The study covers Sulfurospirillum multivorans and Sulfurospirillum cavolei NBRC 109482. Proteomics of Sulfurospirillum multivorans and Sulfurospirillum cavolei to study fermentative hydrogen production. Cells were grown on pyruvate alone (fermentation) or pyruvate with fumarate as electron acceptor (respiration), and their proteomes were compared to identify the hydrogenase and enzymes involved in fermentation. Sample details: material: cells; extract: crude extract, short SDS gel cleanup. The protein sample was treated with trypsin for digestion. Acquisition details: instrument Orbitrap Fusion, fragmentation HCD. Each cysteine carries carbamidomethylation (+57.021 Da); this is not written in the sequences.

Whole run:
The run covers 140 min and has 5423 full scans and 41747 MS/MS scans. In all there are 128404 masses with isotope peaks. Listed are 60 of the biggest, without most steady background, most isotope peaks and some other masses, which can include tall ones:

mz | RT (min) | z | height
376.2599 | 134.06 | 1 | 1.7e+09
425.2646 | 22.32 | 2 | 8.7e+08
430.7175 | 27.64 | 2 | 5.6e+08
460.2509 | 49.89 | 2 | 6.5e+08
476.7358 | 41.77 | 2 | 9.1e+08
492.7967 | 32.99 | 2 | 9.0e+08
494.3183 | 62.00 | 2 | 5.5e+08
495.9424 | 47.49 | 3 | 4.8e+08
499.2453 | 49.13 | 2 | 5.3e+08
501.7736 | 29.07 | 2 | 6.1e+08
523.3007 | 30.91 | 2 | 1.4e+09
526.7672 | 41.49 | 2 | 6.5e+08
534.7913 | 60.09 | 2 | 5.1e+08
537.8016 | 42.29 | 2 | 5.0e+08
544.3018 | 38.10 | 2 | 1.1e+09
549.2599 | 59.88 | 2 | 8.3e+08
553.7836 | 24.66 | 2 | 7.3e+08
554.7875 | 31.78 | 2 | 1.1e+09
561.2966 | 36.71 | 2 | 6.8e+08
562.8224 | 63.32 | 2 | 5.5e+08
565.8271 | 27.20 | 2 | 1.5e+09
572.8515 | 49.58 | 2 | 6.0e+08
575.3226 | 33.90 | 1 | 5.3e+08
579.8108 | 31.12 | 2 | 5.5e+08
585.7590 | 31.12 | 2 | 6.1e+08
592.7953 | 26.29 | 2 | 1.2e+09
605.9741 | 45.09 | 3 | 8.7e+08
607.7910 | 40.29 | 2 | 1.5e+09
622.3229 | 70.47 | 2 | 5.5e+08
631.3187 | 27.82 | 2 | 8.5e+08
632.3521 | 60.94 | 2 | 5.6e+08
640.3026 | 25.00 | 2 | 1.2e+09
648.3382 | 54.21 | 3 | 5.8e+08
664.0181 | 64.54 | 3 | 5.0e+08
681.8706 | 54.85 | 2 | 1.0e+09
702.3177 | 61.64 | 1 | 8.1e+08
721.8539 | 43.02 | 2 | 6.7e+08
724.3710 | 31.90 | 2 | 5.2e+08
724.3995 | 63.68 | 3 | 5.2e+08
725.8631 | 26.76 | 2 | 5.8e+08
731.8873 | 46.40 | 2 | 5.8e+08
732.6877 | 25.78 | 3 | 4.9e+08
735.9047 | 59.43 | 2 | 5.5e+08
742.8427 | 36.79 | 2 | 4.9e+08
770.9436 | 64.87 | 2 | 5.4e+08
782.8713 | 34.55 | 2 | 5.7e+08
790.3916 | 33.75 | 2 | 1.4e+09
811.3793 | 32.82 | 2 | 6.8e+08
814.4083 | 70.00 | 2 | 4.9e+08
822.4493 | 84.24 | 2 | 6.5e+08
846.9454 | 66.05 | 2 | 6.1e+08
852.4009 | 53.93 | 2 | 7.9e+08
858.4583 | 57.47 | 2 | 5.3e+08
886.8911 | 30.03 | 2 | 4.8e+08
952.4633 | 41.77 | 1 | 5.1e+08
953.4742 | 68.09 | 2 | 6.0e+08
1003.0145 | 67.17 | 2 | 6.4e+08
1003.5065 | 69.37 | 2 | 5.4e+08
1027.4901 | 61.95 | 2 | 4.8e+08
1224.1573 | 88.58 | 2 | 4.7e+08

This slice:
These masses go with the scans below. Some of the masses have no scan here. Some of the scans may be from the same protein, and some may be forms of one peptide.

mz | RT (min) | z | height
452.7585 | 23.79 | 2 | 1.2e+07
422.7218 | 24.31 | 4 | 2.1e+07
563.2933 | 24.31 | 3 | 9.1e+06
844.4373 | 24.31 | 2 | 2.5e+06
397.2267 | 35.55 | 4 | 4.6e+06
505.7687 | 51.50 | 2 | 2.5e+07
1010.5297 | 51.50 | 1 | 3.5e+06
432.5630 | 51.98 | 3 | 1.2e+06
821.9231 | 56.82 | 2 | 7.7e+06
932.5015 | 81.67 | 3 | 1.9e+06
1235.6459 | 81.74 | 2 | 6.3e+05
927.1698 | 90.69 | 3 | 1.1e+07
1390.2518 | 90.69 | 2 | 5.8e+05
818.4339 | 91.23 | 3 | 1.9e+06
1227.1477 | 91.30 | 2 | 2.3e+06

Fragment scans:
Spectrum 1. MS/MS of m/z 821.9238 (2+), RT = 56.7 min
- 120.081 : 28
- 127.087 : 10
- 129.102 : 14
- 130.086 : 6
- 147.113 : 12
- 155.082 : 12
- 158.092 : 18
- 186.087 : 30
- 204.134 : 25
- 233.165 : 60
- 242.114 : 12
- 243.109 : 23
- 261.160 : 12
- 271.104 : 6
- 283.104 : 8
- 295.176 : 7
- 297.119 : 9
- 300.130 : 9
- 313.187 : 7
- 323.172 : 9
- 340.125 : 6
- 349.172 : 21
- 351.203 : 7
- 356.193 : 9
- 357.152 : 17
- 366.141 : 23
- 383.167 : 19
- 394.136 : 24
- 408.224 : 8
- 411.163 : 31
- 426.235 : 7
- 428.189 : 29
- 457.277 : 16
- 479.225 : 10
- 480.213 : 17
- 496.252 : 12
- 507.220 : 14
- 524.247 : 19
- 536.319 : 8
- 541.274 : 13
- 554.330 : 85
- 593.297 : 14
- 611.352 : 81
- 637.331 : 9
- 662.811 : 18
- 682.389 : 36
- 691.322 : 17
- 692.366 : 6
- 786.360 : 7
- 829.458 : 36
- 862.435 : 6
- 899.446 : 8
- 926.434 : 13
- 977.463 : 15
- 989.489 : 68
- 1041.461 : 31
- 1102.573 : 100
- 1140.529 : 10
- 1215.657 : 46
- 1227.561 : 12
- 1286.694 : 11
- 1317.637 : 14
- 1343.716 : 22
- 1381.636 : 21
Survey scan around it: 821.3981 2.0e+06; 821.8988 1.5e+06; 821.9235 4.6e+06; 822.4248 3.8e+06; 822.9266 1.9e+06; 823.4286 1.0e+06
Marked peaks: 120.081 = imm(F) | 127.087 = GP-CO internal | 129.102 = y1-H2O | 130.086 = y1-NH3 | 147.113 = y1 | 155.082 = GP internal | 158.092 = a2 | 186.087 = b2 | 204.134 = y2 | 243.109 = ANG internal | 283.104 = b3-NH3 | 300.130 = b3 | 323.172 = AGPP internal | 340.125 = b4-NH3 | 351.203 = PPGV internal | 356.193 = NGAI internal | 357.152 = b4 | 408.224 = PPGVG internal | 411.163 = b5-NH3 | 428.189 = b5 | 457.277 = y5 | 524.247 = b6-NH3 | 541.274 = b6 | 554.330 = y6 | 611.352 = y7 | 637.331 = b7-NH3 | 682.389 = y8 | 829.458 = y9 | 989.489 = y10 | 1102.573 = y11 | 1215.657 = y12 | 1286.694 = y13 | 1343.716 = y14
Top candidate: NANGAILCFAGPPGVGK
How sure: very strong, 99%

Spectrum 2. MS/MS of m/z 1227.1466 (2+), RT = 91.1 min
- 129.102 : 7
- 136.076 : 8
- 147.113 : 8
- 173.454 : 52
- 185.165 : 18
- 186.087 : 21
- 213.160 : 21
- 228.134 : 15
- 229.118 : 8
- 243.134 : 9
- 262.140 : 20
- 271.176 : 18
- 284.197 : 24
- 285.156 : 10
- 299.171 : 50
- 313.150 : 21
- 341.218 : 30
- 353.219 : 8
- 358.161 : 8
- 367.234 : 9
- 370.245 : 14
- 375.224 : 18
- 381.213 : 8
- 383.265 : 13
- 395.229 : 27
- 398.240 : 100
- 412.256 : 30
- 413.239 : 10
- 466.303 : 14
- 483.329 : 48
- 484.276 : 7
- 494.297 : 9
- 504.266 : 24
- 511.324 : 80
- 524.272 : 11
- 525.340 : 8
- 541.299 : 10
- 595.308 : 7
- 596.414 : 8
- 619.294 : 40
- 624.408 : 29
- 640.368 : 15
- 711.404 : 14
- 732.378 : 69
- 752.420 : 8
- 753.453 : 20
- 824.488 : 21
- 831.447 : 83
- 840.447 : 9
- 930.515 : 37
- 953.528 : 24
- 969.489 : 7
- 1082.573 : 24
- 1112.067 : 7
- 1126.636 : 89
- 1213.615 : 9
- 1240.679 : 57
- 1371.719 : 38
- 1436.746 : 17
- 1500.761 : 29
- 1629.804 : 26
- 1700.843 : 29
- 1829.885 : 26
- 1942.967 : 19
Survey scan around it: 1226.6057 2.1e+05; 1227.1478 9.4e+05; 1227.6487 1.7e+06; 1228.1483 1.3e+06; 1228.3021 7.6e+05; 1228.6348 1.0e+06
Marked peaks: 129.102 = y1-H2O | 147.113 = y1 | 185.165 = a2 | 186.087 = QG internal | 213.160 = b2 | 228.134 = VQ internal | 229.118 = LD internal | 243.134 = IE internal | 262.140 = y2 | 284.197 = GII internal | 285.156 = VQG internal | 299.171 = QGI internal | 341.218 = b3 | 358.161 = LDE internal | 370.245 = a4 | 375.224 = y3 | 381.213 = b4-NH3 | 398.240 = b4 | 412.256 = QGII internal | 413.239 = GIIE internal | 483.329 = a5 | 494.297 = b5-NH3 | 504.266 = y4 | 511.324 = b5 | 596.414 = a6 | 619.294 = y5 | 624.408 = b6 | 732.378 = y6 | 753.453 = b7 | 824.488 = b8 | 831.447 = y7 | 930.515 = y8 | 953.528 = b9 | 1082.573 = b10 | 1112.067 = y20-H2O^2 | 1126.636 = y10 | 1213.615 = b11 | 1240.679 = y11 | 1371.719 = y12 | 1500.761 = y13 | 1629.804 = y14 | 1700.843 = y15 | 1829.885 = y16 | 1942.967 = y17
Top candidate: IVQGIIEAEEMNPVVVLDEIDK
How sure: very strong, 99%

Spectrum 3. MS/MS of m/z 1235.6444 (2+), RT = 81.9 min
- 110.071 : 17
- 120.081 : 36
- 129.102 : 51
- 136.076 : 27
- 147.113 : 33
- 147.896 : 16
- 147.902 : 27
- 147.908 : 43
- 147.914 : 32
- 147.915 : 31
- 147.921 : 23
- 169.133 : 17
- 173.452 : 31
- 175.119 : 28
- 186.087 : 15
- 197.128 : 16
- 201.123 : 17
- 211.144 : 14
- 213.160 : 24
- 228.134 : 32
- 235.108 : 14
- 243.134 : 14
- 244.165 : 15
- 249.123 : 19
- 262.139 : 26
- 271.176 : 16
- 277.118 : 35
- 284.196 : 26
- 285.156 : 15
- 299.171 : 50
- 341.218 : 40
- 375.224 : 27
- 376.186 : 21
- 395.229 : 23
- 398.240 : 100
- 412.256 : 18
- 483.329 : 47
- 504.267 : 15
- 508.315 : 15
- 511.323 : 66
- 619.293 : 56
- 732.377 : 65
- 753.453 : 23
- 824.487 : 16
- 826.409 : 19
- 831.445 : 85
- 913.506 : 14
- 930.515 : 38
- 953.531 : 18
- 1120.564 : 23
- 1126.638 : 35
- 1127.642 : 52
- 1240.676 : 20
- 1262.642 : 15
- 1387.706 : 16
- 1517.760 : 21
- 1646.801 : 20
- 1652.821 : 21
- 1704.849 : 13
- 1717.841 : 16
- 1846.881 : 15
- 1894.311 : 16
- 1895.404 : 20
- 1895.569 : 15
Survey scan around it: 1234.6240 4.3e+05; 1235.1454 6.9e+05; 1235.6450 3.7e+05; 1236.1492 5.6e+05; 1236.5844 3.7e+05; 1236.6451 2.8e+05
Marked peaks: 129.102 = y1-H2O | 147.113 = y1 | 169.133 = PV-CO internal | 186.087 = QG internal | 197.128 = PV internal | 213.160 = b2 | 228.134 = VQ internal | 243.134 = IE internal | 262.139 = y2 | 284.196 = GII internal | 285.156 = VQG internal | 299.171 = QGI internal | 341.218 = b3 | 375.224 = y3 | 398.240 = b4 | 412.256 = QGII internal | 483.329 = a5 | 504.267 = y4 | 511.323 = b5 | 619.293 = y5 | 732.377 = y6 | 753.453 = b7 | 824.487 = b8 | 831.445 = y7 | 930.515 = y8 | 953.531 = b9 | 1126.638 = y10 | 1127.642 = y10 13C | 1240.676 = y11 | 1387.706 = y12
Top candidate: IVQGIIEAEEM[Oxidation]NPVVVLDEIDK via the M+1 peak
How sure: strong, 90%
Other possibilities: IVQGIIEAEEM[Oxidation]N[Deamidated]PVVVLDEIDK [very weak, 5%]

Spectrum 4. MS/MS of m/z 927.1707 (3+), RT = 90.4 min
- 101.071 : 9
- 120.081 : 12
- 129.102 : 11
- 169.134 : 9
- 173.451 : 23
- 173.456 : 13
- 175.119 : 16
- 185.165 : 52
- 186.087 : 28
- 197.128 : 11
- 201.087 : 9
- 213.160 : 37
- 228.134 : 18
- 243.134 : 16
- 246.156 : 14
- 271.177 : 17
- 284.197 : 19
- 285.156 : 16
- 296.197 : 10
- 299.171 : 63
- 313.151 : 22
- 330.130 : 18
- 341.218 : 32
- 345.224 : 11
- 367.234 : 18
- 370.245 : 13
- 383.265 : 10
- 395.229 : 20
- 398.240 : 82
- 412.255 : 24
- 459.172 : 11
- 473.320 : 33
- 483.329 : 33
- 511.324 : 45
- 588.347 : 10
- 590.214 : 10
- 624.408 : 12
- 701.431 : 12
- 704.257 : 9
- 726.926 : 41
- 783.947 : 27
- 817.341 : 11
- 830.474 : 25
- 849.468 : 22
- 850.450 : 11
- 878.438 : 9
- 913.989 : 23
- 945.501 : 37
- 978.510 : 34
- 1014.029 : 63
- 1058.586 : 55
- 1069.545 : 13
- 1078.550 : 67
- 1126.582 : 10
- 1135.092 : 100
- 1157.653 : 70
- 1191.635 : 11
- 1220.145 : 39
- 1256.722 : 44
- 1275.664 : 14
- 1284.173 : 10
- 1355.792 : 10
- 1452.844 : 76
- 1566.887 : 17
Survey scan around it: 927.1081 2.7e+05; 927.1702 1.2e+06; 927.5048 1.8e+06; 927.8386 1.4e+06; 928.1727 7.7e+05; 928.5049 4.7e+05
Relative to scan 2, the neutral mass is about 326.21 Da heavier. The peaks in common include scan 2's b2, b3, b4, b5 and b6. Shifted by that mass: that scan's y1 to 473.320 (y4 here), y2 to 588.347 (y5 here), y3 to 701.431 (y6 here), y4 to 830.474 (y7 here), y5 to 945.501 (y8 here).
Marked peaks: 101.071 = imm(Q) | 169.134 = PV-CO internal | 175.119 = y1 | 185.165 = a2 | 186.087 = QG internal | 197.128 = PV internal | 201.087 = EA internal | 213.160 = b2 | 228.134 = VQ internal | 243.134 = IE internal | 246.156 = y2 | 284.197 = GII internal | 285.156 = VQG internal | 296.197 = PVV internal | 299.171 = QGI internal | 330.130 = EAE internal | 341.218 = b3 | 345.224 = y3 | 370.245 = a4 | 398.240 = b4 | 412.255 = QGII internal | 459.172 = EAEE internal | 473.320 = y4 | 483.329 = a5 | 511.324 = b5 | 588.347 = y5 | 624.408 = b6 | 701.431 = y6 | 726.926 = y13^2 | 783.947 = y14^2 | 830.474 = y7 | 849.468 = y15^2 | 913.989 = y16^2 | 945.501 = y8 | 978.510 = y17^2 | 1014.029 = y18^2 | 1058.586 = y9 | 1069.545 = y19-H2O^2 | 1078.550 = y19^2 | 1126.582 = y20-NH3^2 | 1135.092 = y20^2 | 1157.653 = y10 | 1191.635 = y21^2 | 1220.145 = y22^2 | 1256.722 = y11 | 1275.664 = y23-NH3^2 | 1284.173 = y23^2 | 1355.792 = y12 | 1452.844 = y13 | 1566.887 = y14
Top candidate: IVQGIIEAEEMNPVVVLDEIDKVAR
How sure: very strong, 99%

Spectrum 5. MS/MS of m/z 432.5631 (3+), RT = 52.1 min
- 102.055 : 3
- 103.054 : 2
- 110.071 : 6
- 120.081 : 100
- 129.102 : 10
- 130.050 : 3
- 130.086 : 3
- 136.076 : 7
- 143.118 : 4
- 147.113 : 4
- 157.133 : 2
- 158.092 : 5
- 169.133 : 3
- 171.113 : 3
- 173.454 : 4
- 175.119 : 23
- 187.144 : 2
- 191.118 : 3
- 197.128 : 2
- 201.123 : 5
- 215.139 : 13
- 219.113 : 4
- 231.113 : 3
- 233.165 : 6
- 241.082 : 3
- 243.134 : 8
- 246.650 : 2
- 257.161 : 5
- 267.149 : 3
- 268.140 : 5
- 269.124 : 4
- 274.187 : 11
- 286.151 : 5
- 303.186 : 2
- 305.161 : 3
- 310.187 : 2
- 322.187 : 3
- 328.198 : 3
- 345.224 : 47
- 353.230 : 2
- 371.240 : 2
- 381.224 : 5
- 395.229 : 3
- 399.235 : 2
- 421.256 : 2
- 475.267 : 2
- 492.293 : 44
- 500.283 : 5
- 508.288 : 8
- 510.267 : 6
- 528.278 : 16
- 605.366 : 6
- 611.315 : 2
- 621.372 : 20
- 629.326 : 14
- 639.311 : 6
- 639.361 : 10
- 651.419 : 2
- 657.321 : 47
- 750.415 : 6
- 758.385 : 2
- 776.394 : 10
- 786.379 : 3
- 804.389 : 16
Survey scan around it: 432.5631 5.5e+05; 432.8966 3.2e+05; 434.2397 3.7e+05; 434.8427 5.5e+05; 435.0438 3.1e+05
Marked peaks: 102.055 = a1 | 120.081 = imm(F) | 143.118 = AV-CO internal | 158.092 = y1-NH3 | 171.113 = AV internal | 175.119 = y1 | 191.118 = b3-H2O^2 | 219.113 = FA internal | 246.650 = y4^2 | 257.161 = y2-NH3 | 268.140 = b2-H2O | 269.124 = b2-NH3 | 274.187 = y2 | 286.151 = b2 | 328.198 = y3-NH3 | 345.224 = y3 | 371.240 = a3 | 381.224 = b3-H2O | 399.235 = b3 | 475.267 = y4-NH3 | 492.293 = y4 | 500.283 = a4 | 510.267 = b4-H2O | 528.278 = b4 | 629.326 = a5 | 639.311 = b5-H2O | 639.361 = y5 | 657.321 = b5 | 776.394 = a6 | 786.379 = b6-H2O | 804.389 = b6
Top candidate: ERIEEFFAVR
How sure: very strong, 99%
Likely also present: LELSVFR, 2+, precursor 432.25. Ions: 243.134 = b2 | 322.187 = y2 | 421.256 = y3 | 508.288 = y4 | 621.372 = y5 | 750.415 = y6

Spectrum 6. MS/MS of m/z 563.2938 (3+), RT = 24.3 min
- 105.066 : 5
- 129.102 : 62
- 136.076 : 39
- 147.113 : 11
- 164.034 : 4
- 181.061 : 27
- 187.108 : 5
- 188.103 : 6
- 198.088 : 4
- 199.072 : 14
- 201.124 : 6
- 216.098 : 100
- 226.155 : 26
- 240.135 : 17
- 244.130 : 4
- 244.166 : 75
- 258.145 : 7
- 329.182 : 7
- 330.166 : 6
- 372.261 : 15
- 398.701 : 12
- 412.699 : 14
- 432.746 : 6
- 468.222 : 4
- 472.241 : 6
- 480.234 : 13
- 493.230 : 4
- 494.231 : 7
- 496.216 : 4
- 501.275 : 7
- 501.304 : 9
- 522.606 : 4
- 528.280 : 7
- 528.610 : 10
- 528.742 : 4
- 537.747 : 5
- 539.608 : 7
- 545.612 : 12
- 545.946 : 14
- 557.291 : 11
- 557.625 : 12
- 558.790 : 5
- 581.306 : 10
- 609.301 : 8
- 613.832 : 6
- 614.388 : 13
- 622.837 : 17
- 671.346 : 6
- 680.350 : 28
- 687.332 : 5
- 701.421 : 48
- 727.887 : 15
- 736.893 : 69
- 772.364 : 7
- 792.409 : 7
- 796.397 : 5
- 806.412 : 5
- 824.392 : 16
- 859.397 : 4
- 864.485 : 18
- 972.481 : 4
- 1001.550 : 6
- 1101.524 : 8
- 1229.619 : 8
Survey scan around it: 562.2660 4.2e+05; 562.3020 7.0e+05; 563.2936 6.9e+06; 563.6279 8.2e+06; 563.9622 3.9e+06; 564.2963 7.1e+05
Marked peaks: 129.102 = y1-H2O | 136.076 = imm(Y) | 147.113 = y1 | 188.103 = a2 | 198.088 = b2-H2O | 199.072 = b2-NH3 | 201.124 = SL internal | 216.098 = b2 | 226.155 = y2-H2O | 240.135 = EK-H2O internal | 244.130 = DK internal | 244.166 = y2 | 258.145 = EK internal | 329.182 = b3 | 330.166 = SLE internal | 372.261 = y3 | 412.699 = b7^2 | 432.746 = y7^2 | 472.241 = LDKD internal | 493.230 = YSLE internal | 494.231 = b8^2 | 496.216 = DKDH internal | 501.275 = y8^2 | 501.304 = y4 | 528.742 = b9-H2O^2 | 537.747 = b9^2 | 557.291 = prec-H2O^3 | 557.625 = prec-H2O^3 13C | 558.790 = y9^2 | 613.832 = y10-H2O^2 | 614.388 = y5 | 622.837 = y10^2 | 671.346 = y11-H2O^2 | 680.350 = y11^2 | 687.332 = b6 | 701.421 = y6 | 727.887 = y12-H2O^2 | 736.893 = y12^2 | 792.409 = y13-NH3^2 | 796.397 = a7 | 824.392 = b7 | 864.485 = y7 | 1001.550 = y8
Top candidate: SQLDKDHYSLEKPK
How sure: very strong, 99%

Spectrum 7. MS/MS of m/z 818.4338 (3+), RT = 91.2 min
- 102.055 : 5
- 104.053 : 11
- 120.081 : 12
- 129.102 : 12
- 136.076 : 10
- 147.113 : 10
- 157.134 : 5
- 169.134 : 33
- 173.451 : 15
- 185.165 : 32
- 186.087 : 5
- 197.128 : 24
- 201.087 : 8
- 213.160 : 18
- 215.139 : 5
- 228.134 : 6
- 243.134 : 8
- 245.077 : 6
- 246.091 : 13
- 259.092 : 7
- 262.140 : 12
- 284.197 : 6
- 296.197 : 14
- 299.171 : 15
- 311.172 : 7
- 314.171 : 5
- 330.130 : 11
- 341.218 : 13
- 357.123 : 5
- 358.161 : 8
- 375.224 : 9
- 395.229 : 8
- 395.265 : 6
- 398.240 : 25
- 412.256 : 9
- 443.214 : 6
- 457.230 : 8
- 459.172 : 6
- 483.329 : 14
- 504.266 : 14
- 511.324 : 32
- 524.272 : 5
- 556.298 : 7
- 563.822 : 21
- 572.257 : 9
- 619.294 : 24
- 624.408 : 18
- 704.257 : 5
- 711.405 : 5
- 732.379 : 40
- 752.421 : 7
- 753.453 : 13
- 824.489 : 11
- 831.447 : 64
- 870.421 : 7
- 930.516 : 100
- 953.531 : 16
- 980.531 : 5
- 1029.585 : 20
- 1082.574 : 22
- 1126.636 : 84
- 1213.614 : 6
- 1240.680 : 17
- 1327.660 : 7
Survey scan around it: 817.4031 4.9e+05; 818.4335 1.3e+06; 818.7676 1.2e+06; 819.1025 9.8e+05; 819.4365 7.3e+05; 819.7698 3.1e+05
Same neutral mass as scan 2, at another charge and at about the same time. Shared peaks include that scan's y3, y4, y5, y6, y7, y8, y10 and y11.
Marked peaks: 102.055 = imm(E) | 104.053 = imm(M) | 129.102 = y1-H2O | 147.113 = y1 | 169.134 = PV-CO internal | 185.165 = a2 | 186.087 = QG internal | 197.128 = PV internal | 201.087 = EA internal | 213.160 = b2 | 215.139 = IE-CO internal | 228.134 = VQ internal | 243.134 = IE internal | 245.077 = DE internal | 246.091 = MN internal | 259.092 = EE internal | 262.140 = y2 | 284.197 = GII internal | 296.197 = PVV internal | 299.171 = QGI internal | 311.172 = NPV internal | 314.171 = IEA internal | 330.130 = EAE internal | 341.218 = b3 | 358.161 = LDE internal | 375.224 = y3 | 395.265 = PVVV internal | 398.240 = b4 | 412.256 = QGII internal | 443.214 = IEAE internal | 457.230 = VLDE internal | 459.172 = EAEE internal | 483.329 = a5 | 504.266 = y4 | 511.324 = b5 | 563.822 = y10^2 | 619.294 = y5 | 624.408 = b6 | 732.379 = y6 | 753.453 = b7 | 824.489 = b8 | 831.447 = y7 | 930.516 = y8 | 953.531 = b9 | 1029.585 = y9 | 1082.574 = b10 | 1126.636 = y10 | 1213.614 = b11 | 1240.680 = y11 | 1327.660 = b12
Top candidate: IVQGIIEAEEMNPVVVLDEIDK
How sure: very strong, 99%

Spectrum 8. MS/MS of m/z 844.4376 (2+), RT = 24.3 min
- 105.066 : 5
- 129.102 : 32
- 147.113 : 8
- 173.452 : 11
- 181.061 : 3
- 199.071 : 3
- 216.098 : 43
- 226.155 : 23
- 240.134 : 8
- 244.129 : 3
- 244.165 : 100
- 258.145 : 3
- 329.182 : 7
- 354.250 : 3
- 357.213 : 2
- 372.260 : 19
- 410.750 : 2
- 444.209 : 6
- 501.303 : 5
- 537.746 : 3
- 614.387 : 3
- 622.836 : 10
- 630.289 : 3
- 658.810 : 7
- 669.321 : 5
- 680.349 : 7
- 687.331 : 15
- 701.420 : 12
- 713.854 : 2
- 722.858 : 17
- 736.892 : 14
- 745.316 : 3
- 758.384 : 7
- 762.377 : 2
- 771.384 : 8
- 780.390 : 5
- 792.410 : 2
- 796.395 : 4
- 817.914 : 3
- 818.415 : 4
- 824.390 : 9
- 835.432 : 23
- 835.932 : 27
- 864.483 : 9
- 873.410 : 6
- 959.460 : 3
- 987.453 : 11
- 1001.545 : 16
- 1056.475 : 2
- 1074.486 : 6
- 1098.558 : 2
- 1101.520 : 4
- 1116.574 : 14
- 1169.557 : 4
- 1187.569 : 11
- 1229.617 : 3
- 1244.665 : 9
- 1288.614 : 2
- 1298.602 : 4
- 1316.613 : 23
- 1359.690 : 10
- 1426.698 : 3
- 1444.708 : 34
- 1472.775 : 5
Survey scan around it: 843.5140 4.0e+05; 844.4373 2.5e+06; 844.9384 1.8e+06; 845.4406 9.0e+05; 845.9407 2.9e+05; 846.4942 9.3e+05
The same neutral mass as scan 6, at another charge and at about the same time. The peaks in common include scan 6's y4, y5, y6, y7, y8, y10^2, y11^2 and y12^2.
Marked peaks: 129.102 = y1-H2O | 147.113 = y1 | 199.071 = b2-NH3 | 216.098 = b2 | 226.155 = y2-H2O | 240.134 = EK-H2O internal | 244.129 = DK internal | 244.165 = y2 | 258.145 = EK internal | 329.182 = b3 | 354.250 = y3-H2O | 357.213 = LDK internal | 372.260 = y3 | 444.209 = b4 | 501.303 = y4 | 537.746 = b9^2 | 614.387 = y5 | 622.836 = y10^2 | 658.810 = b11^2 | 669.321 = b6-H2O | 680.349 = y11^2 | 687.331 = b6 | 701.420 = y6 | 713.854 = b12-H2O^2 | 722.858 = b12^2 | 736.892 = y12^2 | 762.377 = b13-H2O^2 | 771.384 = b13^2 | 792.410 = y13-NH3^2 | 796.395 = a7 | 824.390 = b7 | 835.432 = prec-H2O^2 | 835.932 = prec-H2O^2 13C | 864.483 = y7 | 959.460 = a8 | 987.453 = b8 | 1001.545 = y8 | 1056.475 = b9-H2O | 1074.486 = b9 | 1098.558 = y9-H2O | 1116.574 = y9 | 1169.557 = b10-H2O | 1187.569 = b10 | 1244.665 = y10 | 1288.614 = a11 | 1298.602 = b11-H2O | 1316.613 = b11 | 1359.690 = y11 | 1426.698 = b12-H2O | 1444.708 = b12 | 1472.775 = y12
Top candidate: SQLDKDHYSLEKPK
How sure: very strong, 99%

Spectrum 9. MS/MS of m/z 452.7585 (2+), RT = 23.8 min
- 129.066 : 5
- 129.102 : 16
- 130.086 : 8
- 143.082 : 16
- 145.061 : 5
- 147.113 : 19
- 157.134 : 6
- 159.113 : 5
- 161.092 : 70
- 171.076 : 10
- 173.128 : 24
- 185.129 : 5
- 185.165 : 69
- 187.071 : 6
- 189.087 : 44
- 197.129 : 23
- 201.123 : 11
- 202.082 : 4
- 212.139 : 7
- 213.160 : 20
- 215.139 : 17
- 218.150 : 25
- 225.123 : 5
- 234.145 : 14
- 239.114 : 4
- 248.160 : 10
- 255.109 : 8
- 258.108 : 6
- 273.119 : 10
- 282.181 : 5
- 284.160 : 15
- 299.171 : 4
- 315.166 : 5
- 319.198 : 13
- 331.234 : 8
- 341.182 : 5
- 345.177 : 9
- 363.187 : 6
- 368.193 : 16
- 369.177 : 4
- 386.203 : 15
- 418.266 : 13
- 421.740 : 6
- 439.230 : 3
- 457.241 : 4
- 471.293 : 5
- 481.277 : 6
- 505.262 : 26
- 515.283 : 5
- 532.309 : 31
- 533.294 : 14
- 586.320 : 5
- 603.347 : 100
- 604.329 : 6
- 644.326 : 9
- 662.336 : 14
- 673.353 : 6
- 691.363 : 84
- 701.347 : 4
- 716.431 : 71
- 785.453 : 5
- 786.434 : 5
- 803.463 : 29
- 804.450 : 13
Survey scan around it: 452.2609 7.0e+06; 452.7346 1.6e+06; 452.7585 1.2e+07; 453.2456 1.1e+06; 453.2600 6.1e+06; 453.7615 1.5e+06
Marked peaks: 129.102 = y1-H2O | 130.086 = y1-NH3 | 147.113 = y1 | 157.134 = LA-CO internal | 161.092 = a2 | 171.076 = b2-H2O | 185.129 = LA internal | 189.087 = b2 | 201.123 = y2-NH3 | 202.082 = NS internal | 218.150 = y2 | 255.109 = ANS-H2O internal | 273.119 = ANS internal | 284.160 = b3-H2O | 299.171 = LAN internal | 315.166 = NSI internal | 331.234 = y3 | 386.203 = SLAN internal | 418.266 = y4 | 515.283 = y5-NH3 | 532.309 = y5 | 586.320 = y6-NH3 | 603.347 = y6 | 716.431 = y7 | 785.453 = y8-H2O | 786.434 = y8-NH3 | 803.463 = y8
Top candidate: TSLANSIAK
How sure: very strong, 99%
Likely also present: VLSVGEATK, 2+, precursor 452.26. Ions: 213.160 = b2 | 248.160 = y2 | 319.198 = y3 | 505.262 = y5 | 604.329 = y6 | 691.363 = y7 | 804.450 = y8

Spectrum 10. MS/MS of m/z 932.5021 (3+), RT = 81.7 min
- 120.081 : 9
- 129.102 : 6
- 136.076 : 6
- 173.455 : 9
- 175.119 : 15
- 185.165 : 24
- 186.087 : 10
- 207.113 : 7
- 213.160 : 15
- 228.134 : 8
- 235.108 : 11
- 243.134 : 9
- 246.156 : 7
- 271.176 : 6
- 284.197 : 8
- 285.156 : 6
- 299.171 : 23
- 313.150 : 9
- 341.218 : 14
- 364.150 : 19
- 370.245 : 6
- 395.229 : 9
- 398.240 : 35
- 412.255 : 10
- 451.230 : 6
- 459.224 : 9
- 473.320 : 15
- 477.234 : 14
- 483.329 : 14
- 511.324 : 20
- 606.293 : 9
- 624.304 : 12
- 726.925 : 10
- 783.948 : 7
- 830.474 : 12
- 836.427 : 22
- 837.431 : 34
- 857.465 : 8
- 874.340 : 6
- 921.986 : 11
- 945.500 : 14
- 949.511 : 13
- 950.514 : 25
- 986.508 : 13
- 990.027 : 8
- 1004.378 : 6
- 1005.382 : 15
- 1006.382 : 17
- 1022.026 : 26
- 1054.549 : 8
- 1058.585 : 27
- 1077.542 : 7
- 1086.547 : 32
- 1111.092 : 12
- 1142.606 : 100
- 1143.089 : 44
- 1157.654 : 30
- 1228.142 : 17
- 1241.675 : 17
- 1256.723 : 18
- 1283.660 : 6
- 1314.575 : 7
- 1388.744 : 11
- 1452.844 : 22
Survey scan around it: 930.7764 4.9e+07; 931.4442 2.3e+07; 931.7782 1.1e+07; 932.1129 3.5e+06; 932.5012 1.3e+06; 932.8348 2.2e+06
Against scan 4, this peptide measures about 15.99 Da heavier. Shared peaks include scan 4's y7, y8, y9, y10, y11, y13, y13^2 and y14^2. Moved by the same mass, divided by the ion's charge: scan 4's y15^2 to 857.465, y16^2 to 921.986, y17^2 to 986.508, y18^2 to 1022.026, y19^2 to 1086.547.
Marked peaks: 175.119 = y1 | 185.165 = a2 | 186.087 = QG internal | 213.160 = b2 | 228.134 = VQ internal | 243.134 = IE internal | 246.156 = y2 | 284.197 = GII internal | 285.156 = VQG internal | 299.171 = QGI internal | 341.218 = b3 | 370.245 = a4 | 398.240 = b4 | 412.255 = QGII internal | 473.320 = y4 | 483.329 = a5 | 511.324 = b5 | 726.925 = y13^2 | 783.948 = y14^2 | 830.474 = y7 | 857.465 = y15^2 | 921.986 = y16^2 | 945.500 = y8 | 986.508 = y17^2 | 990.027 = y18-CH4SO^2 | 1022.026 = y18^2 | 1054.549 = y19-CH4SO^2 | 1058.585 = y9 | 1077.542 = y19-H2O^2 | 1086.547 = y19^2 | 1111.092 = y20-CH4SO^2 | 1143.089 = y20^2 | 1157.654 = y10 | 1228.142 = y22^2 | 1256.723 = y11 | 1283.660 = y23-NH3^2 | 1452.844 = y13
Top candidate: IVQGIIEAEEM[Oxidation]NPVVVLDEIDKVAR
How sure: very strong, 99%

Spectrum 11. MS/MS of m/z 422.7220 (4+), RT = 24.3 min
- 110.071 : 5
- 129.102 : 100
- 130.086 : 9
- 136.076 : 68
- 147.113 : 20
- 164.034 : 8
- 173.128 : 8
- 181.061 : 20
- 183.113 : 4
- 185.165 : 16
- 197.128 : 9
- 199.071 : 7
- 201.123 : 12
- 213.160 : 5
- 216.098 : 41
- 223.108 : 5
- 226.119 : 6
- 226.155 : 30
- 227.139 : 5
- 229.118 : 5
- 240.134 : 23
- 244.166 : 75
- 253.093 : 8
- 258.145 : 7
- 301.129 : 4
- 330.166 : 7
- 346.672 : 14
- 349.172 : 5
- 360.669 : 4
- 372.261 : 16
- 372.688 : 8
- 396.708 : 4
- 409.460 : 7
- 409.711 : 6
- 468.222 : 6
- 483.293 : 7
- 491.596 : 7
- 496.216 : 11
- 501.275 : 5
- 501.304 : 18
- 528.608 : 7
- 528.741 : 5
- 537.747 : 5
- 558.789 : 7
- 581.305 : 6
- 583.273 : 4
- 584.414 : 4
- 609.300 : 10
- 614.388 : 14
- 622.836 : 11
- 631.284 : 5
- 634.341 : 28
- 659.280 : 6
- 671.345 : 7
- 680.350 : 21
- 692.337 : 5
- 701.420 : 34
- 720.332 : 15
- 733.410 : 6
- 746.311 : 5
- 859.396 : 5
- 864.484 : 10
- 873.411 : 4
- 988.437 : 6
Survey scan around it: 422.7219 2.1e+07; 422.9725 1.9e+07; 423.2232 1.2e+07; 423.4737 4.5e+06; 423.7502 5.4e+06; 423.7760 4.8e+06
The same neutral mass as scan 6, in a different charge state and at about the same time. Shared peaks include scan 6's y4, y5, y6, y7, y8^2, y9^2, y10^2 and y11^2.
Marked peaks: 110.071 = imm(H) | 129.102 = y1-H2O | 130.086 = y1-NH3 | 136.076 = imm(Y) | 147.113 = y1 | 173.128 = SL-CO internal | 183.113 = SL-H2O internal | 199.071 = b2-NH3 | 201.123 = SL internal | 216.098 = b2 | 226.155 = y2-H2O | 227.139 = y2-NH3 | 229.118 = LD internal | 240.134 = EK-H2O internal | 244.166 = y2 | 253.093 = DH internal | 258.145 = EK internal | 301.129 = HY internal | 330.166 = SLE internal | 372.261 = y3 | 483.293 = y4-H2O | 491.596 = y12^3 | 496.216 = DKDH internal | 501.275 = y8^2 | 501.304 = y4 | 528.741 = b9-H2O^2 | 537.747 = b9^2 | 558.789 = y9^2 | 614.388 = y5 | 622.836 = y10^2 | 671.345 = y11-H2O^2 | 680.350 = y11^2 | 701.420 = y6 | 864.484 = y7
Top candidate: SQLDKDHYSLEKPK
How sure: very strong, 99%

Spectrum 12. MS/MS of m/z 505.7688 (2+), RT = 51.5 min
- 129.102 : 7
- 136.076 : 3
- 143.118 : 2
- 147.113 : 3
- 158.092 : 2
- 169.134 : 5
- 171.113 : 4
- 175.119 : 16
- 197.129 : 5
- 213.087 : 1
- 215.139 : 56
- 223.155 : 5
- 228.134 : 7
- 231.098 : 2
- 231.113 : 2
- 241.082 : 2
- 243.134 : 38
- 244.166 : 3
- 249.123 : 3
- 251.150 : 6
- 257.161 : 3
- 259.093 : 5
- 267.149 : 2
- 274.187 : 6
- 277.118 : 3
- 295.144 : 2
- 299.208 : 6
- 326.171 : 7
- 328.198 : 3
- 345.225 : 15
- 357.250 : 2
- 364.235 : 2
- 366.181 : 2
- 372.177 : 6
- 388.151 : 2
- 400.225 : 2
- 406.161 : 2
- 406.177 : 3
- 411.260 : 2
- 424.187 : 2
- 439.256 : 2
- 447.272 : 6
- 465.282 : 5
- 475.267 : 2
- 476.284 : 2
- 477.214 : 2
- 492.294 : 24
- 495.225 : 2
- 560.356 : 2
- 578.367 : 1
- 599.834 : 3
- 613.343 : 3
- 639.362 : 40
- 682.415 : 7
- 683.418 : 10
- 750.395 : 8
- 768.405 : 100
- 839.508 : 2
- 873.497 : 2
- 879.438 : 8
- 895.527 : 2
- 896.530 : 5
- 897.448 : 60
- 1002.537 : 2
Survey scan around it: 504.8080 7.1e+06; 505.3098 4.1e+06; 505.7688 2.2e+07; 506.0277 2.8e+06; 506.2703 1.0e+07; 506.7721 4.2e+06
Compared with scan 5, this peptide measures about 285.14 Da lighter. Shared peaks include scan 5's y1, y2, y3, y4 and y5. Shifted by that mass: that scan's b4 to 243.134 (b2 here), b5 to 372.177 (b3 here).
Marked peaks: 158.092 = y1-NH3 | 175.119 = y1 | 215.139 = a2 | 231.098 = EE-CO internal | 241.082 = EE-H2O internal | 243.134 = b2 | 249.123 = EF-CO internal | 257.161 = y2-NH3 | 259.093 = EE internal | 267.149 = FF-CO internal | 274.187 = y2 | 277.118 = EF internal | 295.144 = FF internal | 328.198 = y3-NH3 | 345.225 = y3 | 366.181 = FFA internal | 372.177 = b3 | 388.151 = EEF-H2O internal | 406.161 = EEF internal | 406.177 = EFF-H2O internal | 424.187 = EFF internal | 475.267 = y4-NH3 | 492.294 = y4 | 495.225 = EFFA internal | 639.362 = y5 | 750.395 = y6-H2O | 768.405 = y6 | 879.438 = y7-H2O | 897.448 = y7
Top candidate: IEEFFAVR
How sure: very strong, 99%
Likely also present: IGGVPLDLPK, 2+, precursor 504.81. Ions: 147.113 = y1 | 171.113 = b2 | 228.134 = b3 | 244.166 = y2 | 357.250 = y3 | 682.415 = y6 | 895.527 = y9

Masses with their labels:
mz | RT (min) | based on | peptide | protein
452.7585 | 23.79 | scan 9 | TSLANSIAK | lon
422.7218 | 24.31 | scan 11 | SQLDKDHYSLEKPK | lon
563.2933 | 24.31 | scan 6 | SQLDKDHYSLEKPK | lon
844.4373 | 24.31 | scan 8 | SQLDKDHYSLEKPK | lon
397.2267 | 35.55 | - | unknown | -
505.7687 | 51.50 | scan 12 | IEEFFAVR | lon
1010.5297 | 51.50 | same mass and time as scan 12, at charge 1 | IEEFFAVR | lon
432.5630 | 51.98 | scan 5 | ERIEEFFAVR | lon
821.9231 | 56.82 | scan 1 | NANGAILCFAGPPGVGK | lon
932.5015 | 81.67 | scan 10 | IVQGIIEAEEM[Oxidation]NPVVVLDEIDKVAR | lon
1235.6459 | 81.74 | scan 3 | IVQGIIEAEEM[Oxidation]NPVVVLDEIDK via the M+1 peak | lon
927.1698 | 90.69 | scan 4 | IVQGIIEAEEMNPVVVLDEIDKVAR | lon
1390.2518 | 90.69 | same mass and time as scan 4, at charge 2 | IVQGIIEAEEMNPVVVLDEIDKVAR | lon
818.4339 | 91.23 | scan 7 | IVQGIIEAEEMNPVVVLDEIDK | lon
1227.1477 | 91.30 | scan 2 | IVQGIIEAEEMNPVVVLDEIDK | lon

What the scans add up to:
- Scans 1, 2, 3, 4, 5, 6, 7, 8, 9, 10, 11 and 12: 7 peptides of Lon protease (lon, A0AA86AM78). These scans cover residues 321-344, 356-381 and 416-440 of its 807 residues.